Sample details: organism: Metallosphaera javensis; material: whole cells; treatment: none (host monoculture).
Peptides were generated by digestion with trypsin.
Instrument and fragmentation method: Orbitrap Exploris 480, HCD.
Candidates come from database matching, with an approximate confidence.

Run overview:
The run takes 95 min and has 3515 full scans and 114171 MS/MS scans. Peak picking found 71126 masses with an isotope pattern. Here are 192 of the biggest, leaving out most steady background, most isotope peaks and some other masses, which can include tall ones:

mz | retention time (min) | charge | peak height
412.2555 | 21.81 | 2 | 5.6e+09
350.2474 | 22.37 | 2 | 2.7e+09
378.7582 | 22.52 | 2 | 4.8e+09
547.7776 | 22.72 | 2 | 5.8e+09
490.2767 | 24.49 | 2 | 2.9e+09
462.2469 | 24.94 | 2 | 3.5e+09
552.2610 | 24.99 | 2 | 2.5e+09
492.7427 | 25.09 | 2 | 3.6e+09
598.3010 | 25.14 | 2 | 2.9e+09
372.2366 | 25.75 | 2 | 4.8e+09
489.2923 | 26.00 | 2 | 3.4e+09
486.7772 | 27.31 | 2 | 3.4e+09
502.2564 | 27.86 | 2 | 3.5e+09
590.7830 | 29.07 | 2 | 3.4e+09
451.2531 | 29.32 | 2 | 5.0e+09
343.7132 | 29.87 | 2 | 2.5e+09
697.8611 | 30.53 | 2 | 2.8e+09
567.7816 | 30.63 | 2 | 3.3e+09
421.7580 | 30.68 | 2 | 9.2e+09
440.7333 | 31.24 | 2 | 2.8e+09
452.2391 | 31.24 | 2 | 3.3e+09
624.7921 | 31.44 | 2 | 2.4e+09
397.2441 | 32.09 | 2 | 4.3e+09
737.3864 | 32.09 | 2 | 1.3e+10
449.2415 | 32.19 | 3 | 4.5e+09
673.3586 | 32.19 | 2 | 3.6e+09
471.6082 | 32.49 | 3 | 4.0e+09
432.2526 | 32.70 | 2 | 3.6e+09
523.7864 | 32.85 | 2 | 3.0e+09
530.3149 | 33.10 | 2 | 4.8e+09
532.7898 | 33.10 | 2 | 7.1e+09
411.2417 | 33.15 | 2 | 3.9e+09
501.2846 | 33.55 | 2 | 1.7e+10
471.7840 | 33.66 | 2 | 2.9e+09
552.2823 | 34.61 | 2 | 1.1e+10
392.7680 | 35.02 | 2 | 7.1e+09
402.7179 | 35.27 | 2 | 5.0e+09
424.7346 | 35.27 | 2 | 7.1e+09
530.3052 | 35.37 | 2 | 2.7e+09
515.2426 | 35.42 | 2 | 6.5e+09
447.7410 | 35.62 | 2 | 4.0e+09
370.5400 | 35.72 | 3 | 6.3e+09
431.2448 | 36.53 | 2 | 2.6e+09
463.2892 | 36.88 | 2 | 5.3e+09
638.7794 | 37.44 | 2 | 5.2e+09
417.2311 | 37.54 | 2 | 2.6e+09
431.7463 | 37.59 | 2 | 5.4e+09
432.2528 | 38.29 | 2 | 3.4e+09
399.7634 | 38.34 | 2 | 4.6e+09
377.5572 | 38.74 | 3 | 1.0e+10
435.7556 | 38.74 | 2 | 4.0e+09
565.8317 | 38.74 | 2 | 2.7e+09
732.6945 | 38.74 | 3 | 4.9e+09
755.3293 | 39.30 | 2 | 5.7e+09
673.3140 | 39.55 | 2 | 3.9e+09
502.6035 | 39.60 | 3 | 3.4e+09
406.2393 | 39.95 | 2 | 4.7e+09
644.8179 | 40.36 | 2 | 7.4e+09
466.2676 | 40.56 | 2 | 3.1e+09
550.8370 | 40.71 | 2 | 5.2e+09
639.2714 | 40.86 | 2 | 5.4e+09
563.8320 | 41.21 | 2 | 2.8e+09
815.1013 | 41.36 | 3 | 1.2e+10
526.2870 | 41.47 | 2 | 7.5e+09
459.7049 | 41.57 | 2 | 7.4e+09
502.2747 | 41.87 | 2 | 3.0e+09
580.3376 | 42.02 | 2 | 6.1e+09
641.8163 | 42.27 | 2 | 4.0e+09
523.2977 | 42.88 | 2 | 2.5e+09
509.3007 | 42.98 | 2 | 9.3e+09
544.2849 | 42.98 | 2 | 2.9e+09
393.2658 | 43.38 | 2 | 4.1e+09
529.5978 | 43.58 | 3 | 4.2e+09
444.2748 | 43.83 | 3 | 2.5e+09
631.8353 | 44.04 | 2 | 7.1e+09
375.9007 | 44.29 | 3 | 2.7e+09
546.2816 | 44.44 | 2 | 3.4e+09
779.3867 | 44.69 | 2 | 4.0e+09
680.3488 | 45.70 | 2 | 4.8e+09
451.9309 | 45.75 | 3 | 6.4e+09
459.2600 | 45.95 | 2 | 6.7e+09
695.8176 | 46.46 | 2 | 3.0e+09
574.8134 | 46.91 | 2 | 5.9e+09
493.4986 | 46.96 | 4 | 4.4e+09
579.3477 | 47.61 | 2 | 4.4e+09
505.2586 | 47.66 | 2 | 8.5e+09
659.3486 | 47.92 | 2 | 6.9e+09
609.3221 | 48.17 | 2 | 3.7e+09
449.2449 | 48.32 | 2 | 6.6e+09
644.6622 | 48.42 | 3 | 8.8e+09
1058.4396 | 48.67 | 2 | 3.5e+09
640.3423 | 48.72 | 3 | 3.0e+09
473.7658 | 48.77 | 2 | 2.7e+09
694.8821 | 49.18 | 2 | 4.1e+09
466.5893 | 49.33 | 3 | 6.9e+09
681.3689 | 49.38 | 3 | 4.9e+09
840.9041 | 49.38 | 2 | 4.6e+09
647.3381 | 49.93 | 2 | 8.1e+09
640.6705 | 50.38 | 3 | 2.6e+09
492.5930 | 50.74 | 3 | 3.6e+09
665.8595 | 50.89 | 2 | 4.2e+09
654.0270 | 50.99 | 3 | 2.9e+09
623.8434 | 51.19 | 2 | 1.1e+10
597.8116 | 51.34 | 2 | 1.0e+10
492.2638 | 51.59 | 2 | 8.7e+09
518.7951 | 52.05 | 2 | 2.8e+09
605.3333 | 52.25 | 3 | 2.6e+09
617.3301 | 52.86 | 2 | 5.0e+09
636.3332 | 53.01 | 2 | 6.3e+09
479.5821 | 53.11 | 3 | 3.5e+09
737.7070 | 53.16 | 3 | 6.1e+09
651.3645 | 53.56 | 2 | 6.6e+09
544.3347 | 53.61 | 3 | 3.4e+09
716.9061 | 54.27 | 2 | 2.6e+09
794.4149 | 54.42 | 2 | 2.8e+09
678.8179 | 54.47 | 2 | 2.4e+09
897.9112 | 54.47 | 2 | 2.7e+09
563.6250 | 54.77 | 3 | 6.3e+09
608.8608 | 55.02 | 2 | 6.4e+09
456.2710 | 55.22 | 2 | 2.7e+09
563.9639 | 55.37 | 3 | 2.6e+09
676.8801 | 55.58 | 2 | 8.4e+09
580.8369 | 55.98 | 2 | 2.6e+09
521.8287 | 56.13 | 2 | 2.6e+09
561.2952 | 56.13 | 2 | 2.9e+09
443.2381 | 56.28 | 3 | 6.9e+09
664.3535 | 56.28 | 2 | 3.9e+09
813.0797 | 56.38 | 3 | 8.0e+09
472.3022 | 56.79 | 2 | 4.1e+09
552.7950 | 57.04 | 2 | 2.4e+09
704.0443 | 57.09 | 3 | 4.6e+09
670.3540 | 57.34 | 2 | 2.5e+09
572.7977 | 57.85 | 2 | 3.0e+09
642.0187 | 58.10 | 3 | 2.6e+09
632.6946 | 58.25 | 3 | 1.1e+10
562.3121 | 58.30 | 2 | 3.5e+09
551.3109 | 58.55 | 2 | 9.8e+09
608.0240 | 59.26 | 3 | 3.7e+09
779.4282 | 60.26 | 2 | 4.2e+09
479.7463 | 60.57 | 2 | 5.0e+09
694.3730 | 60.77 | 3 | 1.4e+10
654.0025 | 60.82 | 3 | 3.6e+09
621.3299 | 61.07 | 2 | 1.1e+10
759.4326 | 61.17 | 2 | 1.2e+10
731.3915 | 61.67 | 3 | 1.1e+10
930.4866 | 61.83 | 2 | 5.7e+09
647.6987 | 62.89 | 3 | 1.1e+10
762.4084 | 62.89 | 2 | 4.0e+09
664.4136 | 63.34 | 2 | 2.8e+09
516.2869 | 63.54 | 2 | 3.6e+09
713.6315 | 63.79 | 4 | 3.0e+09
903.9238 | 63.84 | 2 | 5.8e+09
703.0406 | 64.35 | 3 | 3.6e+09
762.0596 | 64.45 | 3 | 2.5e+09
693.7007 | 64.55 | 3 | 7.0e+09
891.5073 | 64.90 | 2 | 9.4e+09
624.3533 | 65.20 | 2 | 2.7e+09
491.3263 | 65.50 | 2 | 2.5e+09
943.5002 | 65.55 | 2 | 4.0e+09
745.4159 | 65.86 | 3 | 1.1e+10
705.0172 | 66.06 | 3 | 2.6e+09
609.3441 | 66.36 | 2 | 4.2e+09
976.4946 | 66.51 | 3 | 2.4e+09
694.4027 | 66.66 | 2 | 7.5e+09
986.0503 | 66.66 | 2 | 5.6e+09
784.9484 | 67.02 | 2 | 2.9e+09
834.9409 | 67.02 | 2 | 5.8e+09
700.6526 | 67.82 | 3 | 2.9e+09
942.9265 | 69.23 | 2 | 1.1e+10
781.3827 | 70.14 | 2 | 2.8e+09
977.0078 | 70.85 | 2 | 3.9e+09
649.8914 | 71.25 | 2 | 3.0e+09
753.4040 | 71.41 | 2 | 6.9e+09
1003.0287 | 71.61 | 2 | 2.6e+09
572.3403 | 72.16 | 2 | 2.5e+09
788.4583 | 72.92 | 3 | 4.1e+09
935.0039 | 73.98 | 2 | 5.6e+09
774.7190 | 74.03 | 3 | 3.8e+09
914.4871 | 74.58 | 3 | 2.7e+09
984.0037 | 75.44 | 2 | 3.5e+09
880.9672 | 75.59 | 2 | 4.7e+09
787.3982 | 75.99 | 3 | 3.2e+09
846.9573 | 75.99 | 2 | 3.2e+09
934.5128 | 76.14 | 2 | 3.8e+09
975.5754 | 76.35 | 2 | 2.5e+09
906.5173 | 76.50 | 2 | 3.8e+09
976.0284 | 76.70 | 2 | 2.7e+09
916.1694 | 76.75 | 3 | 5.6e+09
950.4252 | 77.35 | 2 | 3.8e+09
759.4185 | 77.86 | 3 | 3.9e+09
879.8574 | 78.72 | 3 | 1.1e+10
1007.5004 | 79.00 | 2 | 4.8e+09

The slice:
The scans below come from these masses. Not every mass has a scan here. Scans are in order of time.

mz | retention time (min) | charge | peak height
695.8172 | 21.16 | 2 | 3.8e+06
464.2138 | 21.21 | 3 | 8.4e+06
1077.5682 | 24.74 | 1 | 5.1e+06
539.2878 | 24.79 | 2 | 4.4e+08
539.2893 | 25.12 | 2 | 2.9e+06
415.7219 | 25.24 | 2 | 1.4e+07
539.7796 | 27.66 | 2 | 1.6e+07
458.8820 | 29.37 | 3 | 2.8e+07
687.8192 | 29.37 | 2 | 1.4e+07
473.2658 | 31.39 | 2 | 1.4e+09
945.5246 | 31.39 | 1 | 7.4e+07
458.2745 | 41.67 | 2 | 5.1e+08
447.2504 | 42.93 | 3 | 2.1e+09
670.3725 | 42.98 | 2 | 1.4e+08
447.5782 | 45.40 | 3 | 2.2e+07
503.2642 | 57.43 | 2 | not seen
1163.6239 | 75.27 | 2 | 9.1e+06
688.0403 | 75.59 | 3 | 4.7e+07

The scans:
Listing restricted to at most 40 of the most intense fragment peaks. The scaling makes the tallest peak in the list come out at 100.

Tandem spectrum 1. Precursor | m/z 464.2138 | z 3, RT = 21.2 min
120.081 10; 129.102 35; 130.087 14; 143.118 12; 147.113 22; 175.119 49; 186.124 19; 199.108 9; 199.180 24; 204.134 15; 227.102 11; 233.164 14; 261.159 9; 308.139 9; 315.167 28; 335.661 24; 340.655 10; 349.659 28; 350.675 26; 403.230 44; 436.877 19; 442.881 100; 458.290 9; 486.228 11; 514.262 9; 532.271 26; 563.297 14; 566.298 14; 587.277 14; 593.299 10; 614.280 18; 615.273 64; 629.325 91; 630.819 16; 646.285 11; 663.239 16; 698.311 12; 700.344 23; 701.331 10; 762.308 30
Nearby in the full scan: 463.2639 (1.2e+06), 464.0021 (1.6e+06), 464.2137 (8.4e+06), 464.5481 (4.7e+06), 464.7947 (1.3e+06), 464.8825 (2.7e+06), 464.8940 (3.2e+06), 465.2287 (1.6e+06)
Labelled peaks:
175.12,y1
403.23,y3
532.27,y4
629.33,y5
315.17,y5^2
646.29,y10^2
486.23,b4
615.27,b5
308.14,b5^2
762.31,b6
514.26,y4-H2O
614.28,y10-CH4SO^2
698.31,b6-CH4SO
587.28,a5
442.88,parent-CH4SO^3
199.11,internal-PE-CO
227.10,internal-PE
Sequence: VDRDEM(+15.99)PELDR
How sure: almost certain, 99%

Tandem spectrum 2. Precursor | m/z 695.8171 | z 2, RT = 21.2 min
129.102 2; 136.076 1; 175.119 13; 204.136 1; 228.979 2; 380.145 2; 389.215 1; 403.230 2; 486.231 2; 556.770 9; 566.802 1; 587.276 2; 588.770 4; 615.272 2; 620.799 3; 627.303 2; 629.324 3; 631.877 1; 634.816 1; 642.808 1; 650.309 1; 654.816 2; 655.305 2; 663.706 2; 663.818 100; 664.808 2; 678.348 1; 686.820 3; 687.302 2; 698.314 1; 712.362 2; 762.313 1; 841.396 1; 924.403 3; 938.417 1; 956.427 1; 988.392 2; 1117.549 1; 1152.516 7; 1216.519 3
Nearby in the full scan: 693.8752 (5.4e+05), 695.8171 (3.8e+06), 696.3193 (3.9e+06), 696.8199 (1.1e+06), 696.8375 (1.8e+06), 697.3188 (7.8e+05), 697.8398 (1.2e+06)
The same neutral mass as scan 1, at another charge and at about the same time. Recurring here: scan 1's b4, b5, b6, y1, y3 and y5.
Labelled peaks:
175.12,y1
403.23,y3
629.32,y5
588.77,y9^2
486.23,b4
615.27,b5
762.31,b6
988.39,b8
1216.52,b10
712.36,y6-CH4SO
956.43,y8-CH4SO
556.77,y9-CH4SO^2
698.31,b6-CH4SO
924.40,b8-CH4SO
1152.52,b10-CH4SO
587.28,a5
663.82,parent-CH4SO^2
686.82,parent-H2O^2
687.30,parent-NH3^2
Sequence: VDRDEM(+15.99)PELDR
How sure: almost certain, 99%

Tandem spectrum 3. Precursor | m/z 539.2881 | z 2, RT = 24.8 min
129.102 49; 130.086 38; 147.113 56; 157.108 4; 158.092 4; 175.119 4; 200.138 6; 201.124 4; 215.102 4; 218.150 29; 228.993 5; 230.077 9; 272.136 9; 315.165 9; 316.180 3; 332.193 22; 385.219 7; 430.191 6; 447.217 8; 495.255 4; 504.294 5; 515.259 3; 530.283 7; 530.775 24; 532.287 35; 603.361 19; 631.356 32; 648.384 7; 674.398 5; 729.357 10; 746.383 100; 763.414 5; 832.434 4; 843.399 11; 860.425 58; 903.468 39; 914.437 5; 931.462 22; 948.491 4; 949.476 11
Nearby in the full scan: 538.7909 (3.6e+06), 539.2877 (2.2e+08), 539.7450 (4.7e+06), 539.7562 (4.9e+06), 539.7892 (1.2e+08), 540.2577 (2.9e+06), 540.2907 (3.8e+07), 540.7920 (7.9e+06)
Labelled peaks:
147.11,y1
218.15,y2
332.19,y3
447.22,y4
272.14,b2
385.22,b3
532.29,b4
631.36,b5
316.18,b5^2
746.38,b6
860.43,b7
931.46,b8
129.10,y1-H2O
130.09,y1-NH3
200.14,y2-H2O
201.12,y2-NH3
315.17,y3-NH3
430.19,y4-NH3
515.26,b4-NH3
729.36,b6-NH3
843.40,b7-NH3
914.44,b8-NH3
504.29,a4
603.36,a5
832.43,a7
903.47,a8
530.28,parent-H2O^2
530.78,parent-NH3^2
215.10,internal-VD
230.08,internal-DN
Sequence: RDLFVDNAK
How sure: almost certain, 99%

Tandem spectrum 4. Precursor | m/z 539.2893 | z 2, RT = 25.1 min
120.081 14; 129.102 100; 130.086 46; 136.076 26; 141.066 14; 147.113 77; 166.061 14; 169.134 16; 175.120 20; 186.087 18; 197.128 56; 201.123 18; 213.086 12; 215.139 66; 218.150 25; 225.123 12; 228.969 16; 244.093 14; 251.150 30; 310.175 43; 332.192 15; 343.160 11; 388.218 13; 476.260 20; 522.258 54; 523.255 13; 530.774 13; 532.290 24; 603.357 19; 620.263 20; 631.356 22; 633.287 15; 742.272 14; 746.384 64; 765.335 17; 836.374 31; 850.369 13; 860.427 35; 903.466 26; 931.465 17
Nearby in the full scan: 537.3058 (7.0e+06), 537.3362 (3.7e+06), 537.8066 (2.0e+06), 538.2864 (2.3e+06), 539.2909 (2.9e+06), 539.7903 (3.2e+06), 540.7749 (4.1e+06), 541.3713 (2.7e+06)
Same precursor as scan 3 and at about the same time. The peaks in common include scan 3's b4, b5, b6, b7, b8, y1, y2 and y3.
Labelled peaks:
147.11,y1
218.15,y2
332.19,y3
532.29,b4
631.36,b5
746.38,b6
860.43,b7
931.47,b8
129.10,y1-H2O
130.09,y1-NH3
201.12,y2-NH3
903.47,y8-H2O
530.77,parent-NH3^2
120.08,imm. F
Sequence: RDLFVDNAK
How sure: almost certain, 99%

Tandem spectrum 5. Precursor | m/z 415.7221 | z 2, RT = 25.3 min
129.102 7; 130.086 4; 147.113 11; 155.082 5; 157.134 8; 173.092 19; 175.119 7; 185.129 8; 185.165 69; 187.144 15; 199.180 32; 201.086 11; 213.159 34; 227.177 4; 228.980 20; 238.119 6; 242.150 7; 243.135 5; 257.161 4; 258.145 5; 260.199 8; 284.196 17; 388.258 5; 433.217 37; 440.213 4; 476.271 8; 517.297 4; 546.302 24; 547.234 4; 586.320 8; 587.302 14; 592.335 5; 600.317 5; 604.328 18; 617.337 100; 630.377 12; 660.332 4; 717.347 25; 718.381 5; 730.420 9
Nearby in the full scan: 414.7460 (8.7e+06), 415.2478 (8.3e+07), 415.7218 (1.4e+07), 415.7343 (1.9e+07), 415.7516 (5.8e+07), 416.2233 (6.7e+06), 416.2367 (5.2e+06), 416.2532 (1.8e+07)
Labelled peaks:
175.12,y1
660.33,y6
717.35,y7
284.20,b3
Sequence: IGIDEAGR
How sure: more likely than not, 70%
Lower-ranked matches: other (less likely, 30%)

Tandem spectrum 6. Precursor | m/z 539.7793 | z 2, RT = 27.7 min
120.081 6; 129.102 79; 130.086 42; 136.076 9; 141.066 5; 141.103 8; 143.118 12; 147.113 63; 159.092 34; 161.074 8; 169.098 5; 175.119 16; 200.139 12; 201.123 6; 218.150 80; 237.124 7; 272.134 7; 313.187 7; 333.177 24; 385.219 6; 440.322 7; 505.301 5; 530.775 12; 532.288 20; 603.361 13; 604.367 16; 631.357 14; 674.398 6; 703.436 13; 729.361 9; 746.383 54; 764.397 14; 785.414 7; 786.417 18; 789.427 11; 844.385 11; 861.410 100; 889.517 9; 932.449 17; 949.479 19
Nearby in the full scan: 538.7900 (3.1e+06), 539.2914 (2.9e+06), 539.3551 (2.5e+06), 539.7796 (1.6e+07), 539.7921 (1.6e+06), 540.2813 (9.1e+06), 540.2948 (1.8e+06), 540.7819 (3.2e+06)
Against scan 4, this peptide measures about 0.98 Da heavier. Shared peaks include that scan's b4, b5, b6, y1 and y2. Moved by the same mass: that scan's b7 to 861.41, b8 to 932.45, y3 to 333.18.
Labelled peaks:
147.11,y1
218.15,y2
333.18,y3
272.13,b2
385.22,b3
532.29,b4
631.36,b5
746.38,b6
861.41,b7
932.45,b8
129.10,y1-H2O
130.09,y1-NH3
200.14,y2-H2O
201.12,y2-NH3
729.36,b6-NH3
844.39,b7-NH3
603.36,a5
530.78,parent-H2O^2
120.08,imm. F
Sequence: RDLFVDN(+0.98)AK
How sure: almost certain, 99%

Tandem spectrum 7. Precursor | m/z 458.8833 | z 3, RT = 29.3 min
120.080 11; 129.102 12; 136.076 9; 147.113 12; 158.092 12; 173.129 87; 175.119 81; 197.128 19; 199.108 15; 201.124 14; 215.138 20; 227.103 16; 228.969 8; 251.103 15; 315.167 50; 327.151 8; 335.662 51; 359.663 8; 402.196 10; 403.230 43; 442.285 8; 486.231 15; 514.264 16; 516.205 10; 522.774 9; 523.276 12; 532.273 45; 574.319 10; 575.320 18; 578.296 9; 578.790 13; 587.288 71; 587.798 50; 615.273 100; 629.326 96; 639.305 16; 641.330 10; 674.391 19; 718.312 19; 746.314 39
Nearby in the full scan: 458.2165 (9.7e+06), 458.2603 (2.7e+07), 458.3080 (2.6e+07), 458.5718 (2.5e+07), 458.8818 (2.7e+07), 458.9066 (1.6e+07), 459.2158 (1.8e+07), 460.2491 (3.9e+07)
Relative to scan 1, this peptide measures about 15.99 Da lighter. Recurring here: that scan's b4, b5, y1, y3, y4, y5 and y5^2. Shifted by that mass: scan 1's b6 to 746.31.
Labelled peaks:
175.12,y1
403.23,y3
532.27,y4
629.33,y5
315.17,y5^2
486.23,b4
615.27,b5
746.31,b6
158.09,y1-NH3
514.26,y4-H2O
199.11,internal-PE-CO
227.10,internal-PE
516.21,internal-DRDE
Sequence: VDRDEMPELDR
How sure: almost certain, 99%

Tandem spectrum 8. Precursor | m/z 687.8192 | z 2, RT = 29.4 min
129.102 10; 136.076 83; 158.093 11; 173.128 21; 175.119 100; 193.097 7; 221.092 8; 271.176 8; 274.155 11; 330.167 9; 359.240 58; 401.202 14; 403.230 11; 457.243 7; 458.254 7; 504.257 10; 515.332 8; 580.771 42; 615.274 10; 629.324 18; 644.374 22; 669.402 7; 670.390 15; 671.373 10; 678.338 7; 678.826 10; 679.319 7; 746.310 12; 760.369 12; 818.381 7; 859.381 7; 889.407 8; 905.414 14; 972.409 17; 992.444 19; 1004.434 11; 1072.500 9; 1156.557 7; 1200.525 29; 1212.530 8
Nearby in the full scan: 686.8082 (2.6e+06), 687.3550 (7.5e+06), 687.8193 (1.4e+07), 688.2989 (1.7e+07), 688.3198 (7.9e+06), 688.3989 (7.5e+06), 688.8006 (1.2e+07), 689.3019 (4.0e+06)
Same neutral mass as scan 7, at another charge and at about the same time. The peaks in common include scan 7's b5, b6, y1, y3 and y5.
Labelled peaks:
175.12,y1
403.23,y3
629.32,y5
760.37,y6
889.41,y7
1004.43,y8
580.77,y9^2
615.27,b5
746.31,b6
972.41,b8
1200.53,b10
158.09,y1-NH3
Sequence: VDRDEMPELDR
How sure: almost certain, 99%

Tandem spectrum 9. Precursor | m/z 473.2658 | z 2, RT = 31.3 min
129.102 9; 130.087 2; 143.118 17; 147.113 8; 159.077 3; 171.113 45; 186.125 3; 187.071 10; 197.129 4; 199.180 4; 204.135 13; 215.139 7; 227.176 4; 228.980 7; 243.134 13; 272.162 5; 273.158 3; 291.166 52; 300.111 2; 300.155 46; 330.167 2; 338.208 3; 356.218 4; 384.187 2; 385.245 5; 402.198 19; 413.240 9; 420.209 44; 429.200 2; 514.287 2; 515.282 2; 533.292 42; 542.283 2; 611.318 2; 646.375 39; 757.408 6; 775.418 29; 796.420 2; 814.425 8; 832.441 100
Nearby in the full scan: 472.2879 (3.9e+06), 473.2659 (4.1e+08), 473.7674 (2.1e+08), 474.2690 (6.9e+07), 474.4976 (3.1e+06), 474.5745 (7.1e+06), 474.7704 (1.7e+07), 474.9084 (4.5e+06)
Labelled peaks:
147.11,y1
204.14,y2
291.17,y3
420.21,y4
533.29,y5
646.38,y6
775.42,y7
832.44,y8
171.11,b2
300.16,b3
413.24,b4
129.10,y1-H2O
130.09,y1-NH3
186.13,y2-H2O
273.16,y3-H2O
402.20,y4-H2O
515.28,y5-H2O
757.41,y7-H2O
814.43,y8-H2O
143.12,a2
272.16,a3
385.25,a4
159.08,internal-GE-CO
187.07,internal-GE
199.18,internal-LI-CO
215.14,internal-EL-CO
227.18,internal-LI
243.13,internal-EL
330.17,internal-IES
338.21,internal-ELI-H2O
356.22,internal-ELI
Sequence: LGELIESGK
How sure: almost certain, 99%

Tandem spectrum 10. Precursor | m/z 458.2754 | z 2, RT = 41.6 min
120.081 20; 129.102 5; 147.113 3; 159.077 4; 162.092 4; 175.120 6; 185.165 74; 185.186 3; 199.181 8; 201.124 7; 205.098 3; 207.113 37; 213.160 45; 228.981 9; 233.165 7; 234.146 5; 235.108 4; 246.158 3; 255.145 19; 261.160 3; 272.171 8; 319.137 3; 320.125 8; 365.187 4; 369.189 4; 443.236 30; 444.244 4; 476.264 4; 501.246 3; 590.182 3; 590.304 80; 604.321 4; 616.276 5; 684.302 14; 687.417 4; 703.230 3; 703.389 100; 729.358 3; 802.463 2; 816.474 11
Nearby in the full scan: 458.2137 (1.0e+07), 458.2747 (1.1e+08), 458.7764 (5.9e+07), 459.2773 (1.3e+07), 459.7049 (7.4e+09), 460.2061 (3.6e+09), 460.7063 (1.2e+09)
Labelled peaks:
175.12,y1
272.17,y2
443.24,y4
590.30,y5
703.39,y6
816.47,y7
213.16,b2
255.15,y2-NH3
369.19,y3-NH3
185.17,a2
205.10,internal-FG
233.17,internal-IF-CO
261.16,internal-IF
120.08,imm. F
Sequence: VLIFGNPR
How sure: highly likely, 95%

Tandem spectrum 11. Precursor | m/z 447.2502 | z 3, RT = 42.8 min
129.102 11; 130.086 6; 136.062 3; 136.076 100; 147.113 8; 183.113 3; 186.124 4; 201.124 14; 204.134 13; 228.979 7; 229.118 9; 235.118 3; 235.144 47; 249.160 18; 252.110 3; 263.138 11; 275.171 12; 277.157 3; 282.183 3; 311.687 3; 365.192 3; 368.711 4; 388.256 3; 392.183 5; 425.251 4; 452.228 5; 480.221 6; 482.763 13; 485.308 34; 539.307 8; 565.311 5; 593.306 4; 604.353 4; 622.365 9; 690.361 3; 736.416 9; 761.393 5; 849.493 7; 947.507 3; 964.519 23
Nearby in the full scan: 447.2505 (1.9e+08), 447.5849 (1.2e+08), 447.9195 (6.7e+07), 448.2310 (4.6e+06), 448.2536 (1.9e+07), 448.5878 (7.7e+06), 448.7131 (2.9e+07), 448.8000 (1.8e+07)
Labelled peaks:
147.11,y1
204.13,y2
275.17,y3
388.26,y4
485.31,y5
622.37,y6
311.69,y6^2
736.42,y7
368.71,y7^2
849.49,y8
425.25,y8^2
964.52,y9
482.76,y9^2
539.31,y10^2
263.14,b2
129.10,y1-H2O
130.09,y1-NH3
186.12,y2-H2O
235.14,a2
201.12,internal-ID-CO
229.12,internal-ID
235.12,internal-HP
249.16,internal-YI-CO
252.11,internal-NH
277.16,internal-YI
282.18,internal-PLA
365.19,internal-LNH
392.18,internal-YID
480.22,internal-DLNH
136.08,imm. Y
Sequence: VYIDLNHPLAGK
How sure: almost certain, 99%

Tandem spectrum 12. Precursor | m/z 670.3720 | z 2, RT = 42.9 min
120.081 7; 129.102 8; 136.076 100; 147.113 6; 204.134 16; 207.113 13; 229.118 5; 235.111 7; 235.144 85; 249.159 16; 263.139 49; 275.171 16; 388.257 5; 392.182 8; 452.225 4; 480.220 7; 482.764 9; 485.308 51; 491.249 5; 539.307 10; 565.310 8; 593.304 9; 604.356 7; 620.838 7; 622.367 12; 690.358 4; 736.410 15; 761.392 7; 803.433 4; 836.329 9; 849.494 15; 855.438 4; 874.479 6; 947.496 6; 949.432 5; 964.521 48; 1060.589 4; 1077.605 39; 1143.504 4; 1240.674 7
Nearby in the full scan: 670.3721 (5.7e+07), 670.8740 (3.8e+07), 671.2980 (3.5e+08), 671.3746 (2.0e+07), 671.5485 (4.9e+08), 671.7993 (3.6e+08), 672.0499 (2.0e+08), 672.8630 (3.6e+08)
Same neutral mass as scan 11, in a different charge state and at about the same time. Shared peaks include scan 11's y4, y5, y6, y7, y8, y9, y9^2 and y10^2.
Labelled peaks:
147.11,y1
204.13,y2
275.17,y3
388.26,y4
485.31,y5
622.37,y6
736.41,y7
849.49,y8
964.52,y9
482.76,y9^2
1077.61,y10
539.31,y10^2
1240.67,y11
620.84,y11^2
263.14,b2
491.25,b4
855.44,b7
129.10,y1-H2O
947.50,y9-NH3
235.14,a2
229.12,internal-ID
392.18,internal-YID
480.22,internal-DLNH
136.08,imm. Y
Sequence: VYIDLNHPLAGK
How sure: almost certain, 99%

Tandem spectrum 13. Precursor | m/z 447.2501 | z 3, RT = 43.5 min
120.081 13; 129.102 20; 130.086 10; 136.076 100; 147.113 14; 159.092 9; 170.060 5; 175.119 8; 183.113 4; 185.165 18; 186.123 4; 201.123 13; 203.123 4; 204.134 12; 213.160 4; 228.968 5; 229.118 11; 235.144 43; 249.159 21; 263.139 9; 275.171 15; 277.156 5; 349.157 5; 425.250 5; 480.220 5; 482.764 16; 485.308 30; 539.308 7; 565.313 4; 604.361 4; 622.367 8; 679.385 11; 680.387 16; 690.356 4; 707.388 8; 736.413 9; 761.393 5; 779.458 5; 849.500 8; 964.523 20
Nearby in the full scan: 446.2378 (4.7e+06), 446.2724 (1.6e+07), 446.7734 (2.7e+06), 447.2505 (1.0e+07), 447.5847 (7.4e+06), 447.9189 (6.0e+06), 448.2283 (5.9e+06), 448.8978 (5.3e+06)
The same precursor as scan 11. Recurring here: scan 11's y5, y6, y7, y8, y8^2, y9, y9^2 and y10^2.
Labelled peaks:
147.11,y1
204.13,y2
275.17,y3
485.31,y5
622.37,y6
736.41,y7
849.50,y8
425.25,y8^2
964.52,y9
482.76,y9^2
539.31,y10^2
263.14,b2
129.10,y1-H2O
130.09,y1-NH3
186.12,y2-H2O
235.14,a2
201.12,internal-ID-CO
229.12,internal-ID
249.16,internal-YI-CO
277.16,internal-YI
480.22,internal-DLNH
136.08,imm. Y
Sequence: VYIDLNHPLAGK
How sure: almost certain, 99%

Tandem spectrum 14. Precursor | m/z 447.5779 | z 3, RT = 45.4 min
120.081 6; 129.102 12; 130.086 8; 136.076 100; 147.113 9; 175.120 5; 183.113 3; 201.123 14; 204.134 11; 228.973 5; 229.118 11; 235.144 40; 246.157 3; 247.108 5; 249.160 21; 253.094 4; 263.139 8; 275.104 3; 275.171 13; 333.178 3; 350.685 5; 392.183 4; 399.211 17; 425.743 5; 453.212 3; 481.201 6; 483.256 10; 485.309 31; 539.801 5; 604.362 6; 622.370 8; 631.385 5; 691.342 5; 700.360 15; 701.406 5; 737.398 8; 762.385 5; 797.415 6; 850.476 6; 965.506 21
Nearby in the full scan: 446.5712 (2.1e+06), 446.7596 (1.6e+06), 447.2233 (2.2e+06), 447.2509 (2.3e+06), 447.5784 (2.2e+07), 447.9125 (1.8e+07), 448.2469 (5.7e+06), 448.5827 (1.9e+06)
Compared with scan 12, the neutral mass is about 0.98 Da heavier. Shared peaks include that scan's b2, y1, y2, y3, y5 and y6. Shifted by that mass, divided by the ion's charge: scan 12's y7 to 737.40, y8 to 850.48, y9 to 965.51, y9^2 to 483.26, y10^2 to 539.80.
Labelled peaks:
147.11,y1
204.13,y2
275.17,y3
485.31,y5
622.37,y6
737.40,y7
850.48,y8
425.74,y8^2
965.51,y9
483.26,y9^2
539.80,y10^2
263.14,b2
129.10,y1-H2O
130.09,y1-NH3
235.14,a2
201.12,internal-ID-CO
229.12,internal-ID
253.09,internal-N(+0.98)H
392.18,internal-YID
481.20,internal-DLN(+0.98)H
136.08,imm. Y
Sequence: VYIDLN(+0.98)HPLAGK
How sure: almost certain, 99%

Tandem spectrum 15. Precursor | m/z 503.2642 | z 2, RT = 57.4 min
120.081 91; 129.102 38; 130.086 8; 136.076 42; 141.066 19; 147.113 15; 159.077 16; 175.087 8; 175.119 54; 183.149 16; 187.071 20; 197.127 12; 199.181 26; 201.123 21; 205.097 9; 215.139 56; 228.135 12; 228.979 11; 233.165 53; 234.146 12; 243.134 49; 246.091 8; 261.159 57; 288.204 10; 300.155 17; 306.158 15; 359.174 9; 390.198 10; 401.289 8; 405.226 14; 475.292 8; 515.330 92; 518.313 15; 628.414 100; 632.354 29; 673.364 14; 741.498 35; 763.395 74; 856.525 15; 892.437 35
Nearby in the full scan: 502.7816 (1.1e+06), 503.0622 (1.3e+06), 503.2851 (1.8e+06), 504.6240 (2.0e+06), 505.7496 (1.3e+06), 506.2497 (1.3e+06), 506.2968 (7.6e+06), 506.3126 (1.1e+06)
Labelled peaks:
175.12,y1
306.16,y2
405.23,y3
518.31,y4
632.35,y5
763.40,y6
892.44,y7
243.13,b2
215.14,a2
359.17,internal-MNL
Sequence: LEMNLVMR
How sure: almost certain, 99%

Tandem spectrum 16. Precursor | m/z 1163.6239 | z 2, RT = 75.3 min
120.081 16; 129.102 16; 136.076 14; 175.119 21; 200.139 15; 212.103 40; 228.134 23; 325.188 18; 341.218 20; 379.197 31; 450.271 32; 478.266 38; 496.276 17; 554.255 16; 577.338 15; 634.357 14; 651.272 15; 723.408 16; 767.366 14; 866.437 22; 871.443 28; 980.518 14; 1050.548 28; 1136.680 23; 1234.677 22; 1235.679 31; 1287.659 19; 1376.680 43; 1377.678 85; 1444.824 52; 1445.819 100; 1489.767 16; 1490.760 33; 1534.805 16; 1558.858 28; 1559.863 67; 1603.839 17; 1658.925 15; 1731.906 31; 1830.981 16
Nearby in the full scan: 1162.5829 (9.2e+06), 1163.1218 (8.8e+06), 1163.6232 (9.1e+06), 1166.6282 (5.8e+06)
Labelled peaks:
871.44,y8
1376.68,y12
1489.77,y13
496.28,b5
723.41,b8
129.10,y1-H2O
379.20,b4-H2O
478.27,b5-H2O
577.34,b6-H2O
634.36,b7-H2O
228.13,internal-VGA
341.22,internal-VGAI
120.08,imm. F
1377.68,y12+i
1490.76,y13+i
Sequence: EPLGVVGAILPFNFPANSFAHK picked at isotope +1
How sure: about even, 50%
Lower-ranked matches: EPLGVVGAILPFN(+0.98)FPANSFAHK (less likely, 10%); other (about even, 40%)
Deamidation and a 13C precursor both add about 1 Da.

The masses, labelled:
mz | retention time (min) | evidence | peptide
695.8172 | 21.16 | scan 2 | VDRDEM(+15.99)PELDR
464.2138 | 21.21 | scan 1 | VDRDEM(+15.99)PELDR
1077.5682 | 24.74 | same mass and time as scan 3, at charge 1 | RDLFVDNAK
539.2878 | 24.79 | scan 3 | RDLFVDNAK
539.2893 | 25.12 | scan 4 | RDLFVDNAK
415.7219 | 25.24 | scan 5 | IGIDEAGR (uncertain)
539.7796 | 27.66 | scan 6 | RDLFVDN(+0.98)AK
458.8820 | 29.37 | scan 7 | VDRDEMPELDR
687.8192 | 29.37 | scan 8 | VDRDEMPELDR
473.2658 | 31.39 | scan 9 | LGELIESGK
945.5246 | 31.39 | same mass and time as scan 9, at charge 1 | LGELIESGK
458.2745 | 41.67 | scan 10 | VLIFGNPR
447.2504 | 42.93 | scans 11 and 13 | VYIDLNHPLAGK
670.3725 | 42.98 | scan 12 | VYIDLNHPLAGK
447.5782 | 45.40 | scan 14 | VYIDLN(+0.98)HPLAGK
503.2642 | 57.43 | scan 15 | LEMNLVMR
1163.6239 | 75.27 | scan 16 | EPLGVVGAILPFNFPANSFAHK picked at isotope +1 (only a guess)
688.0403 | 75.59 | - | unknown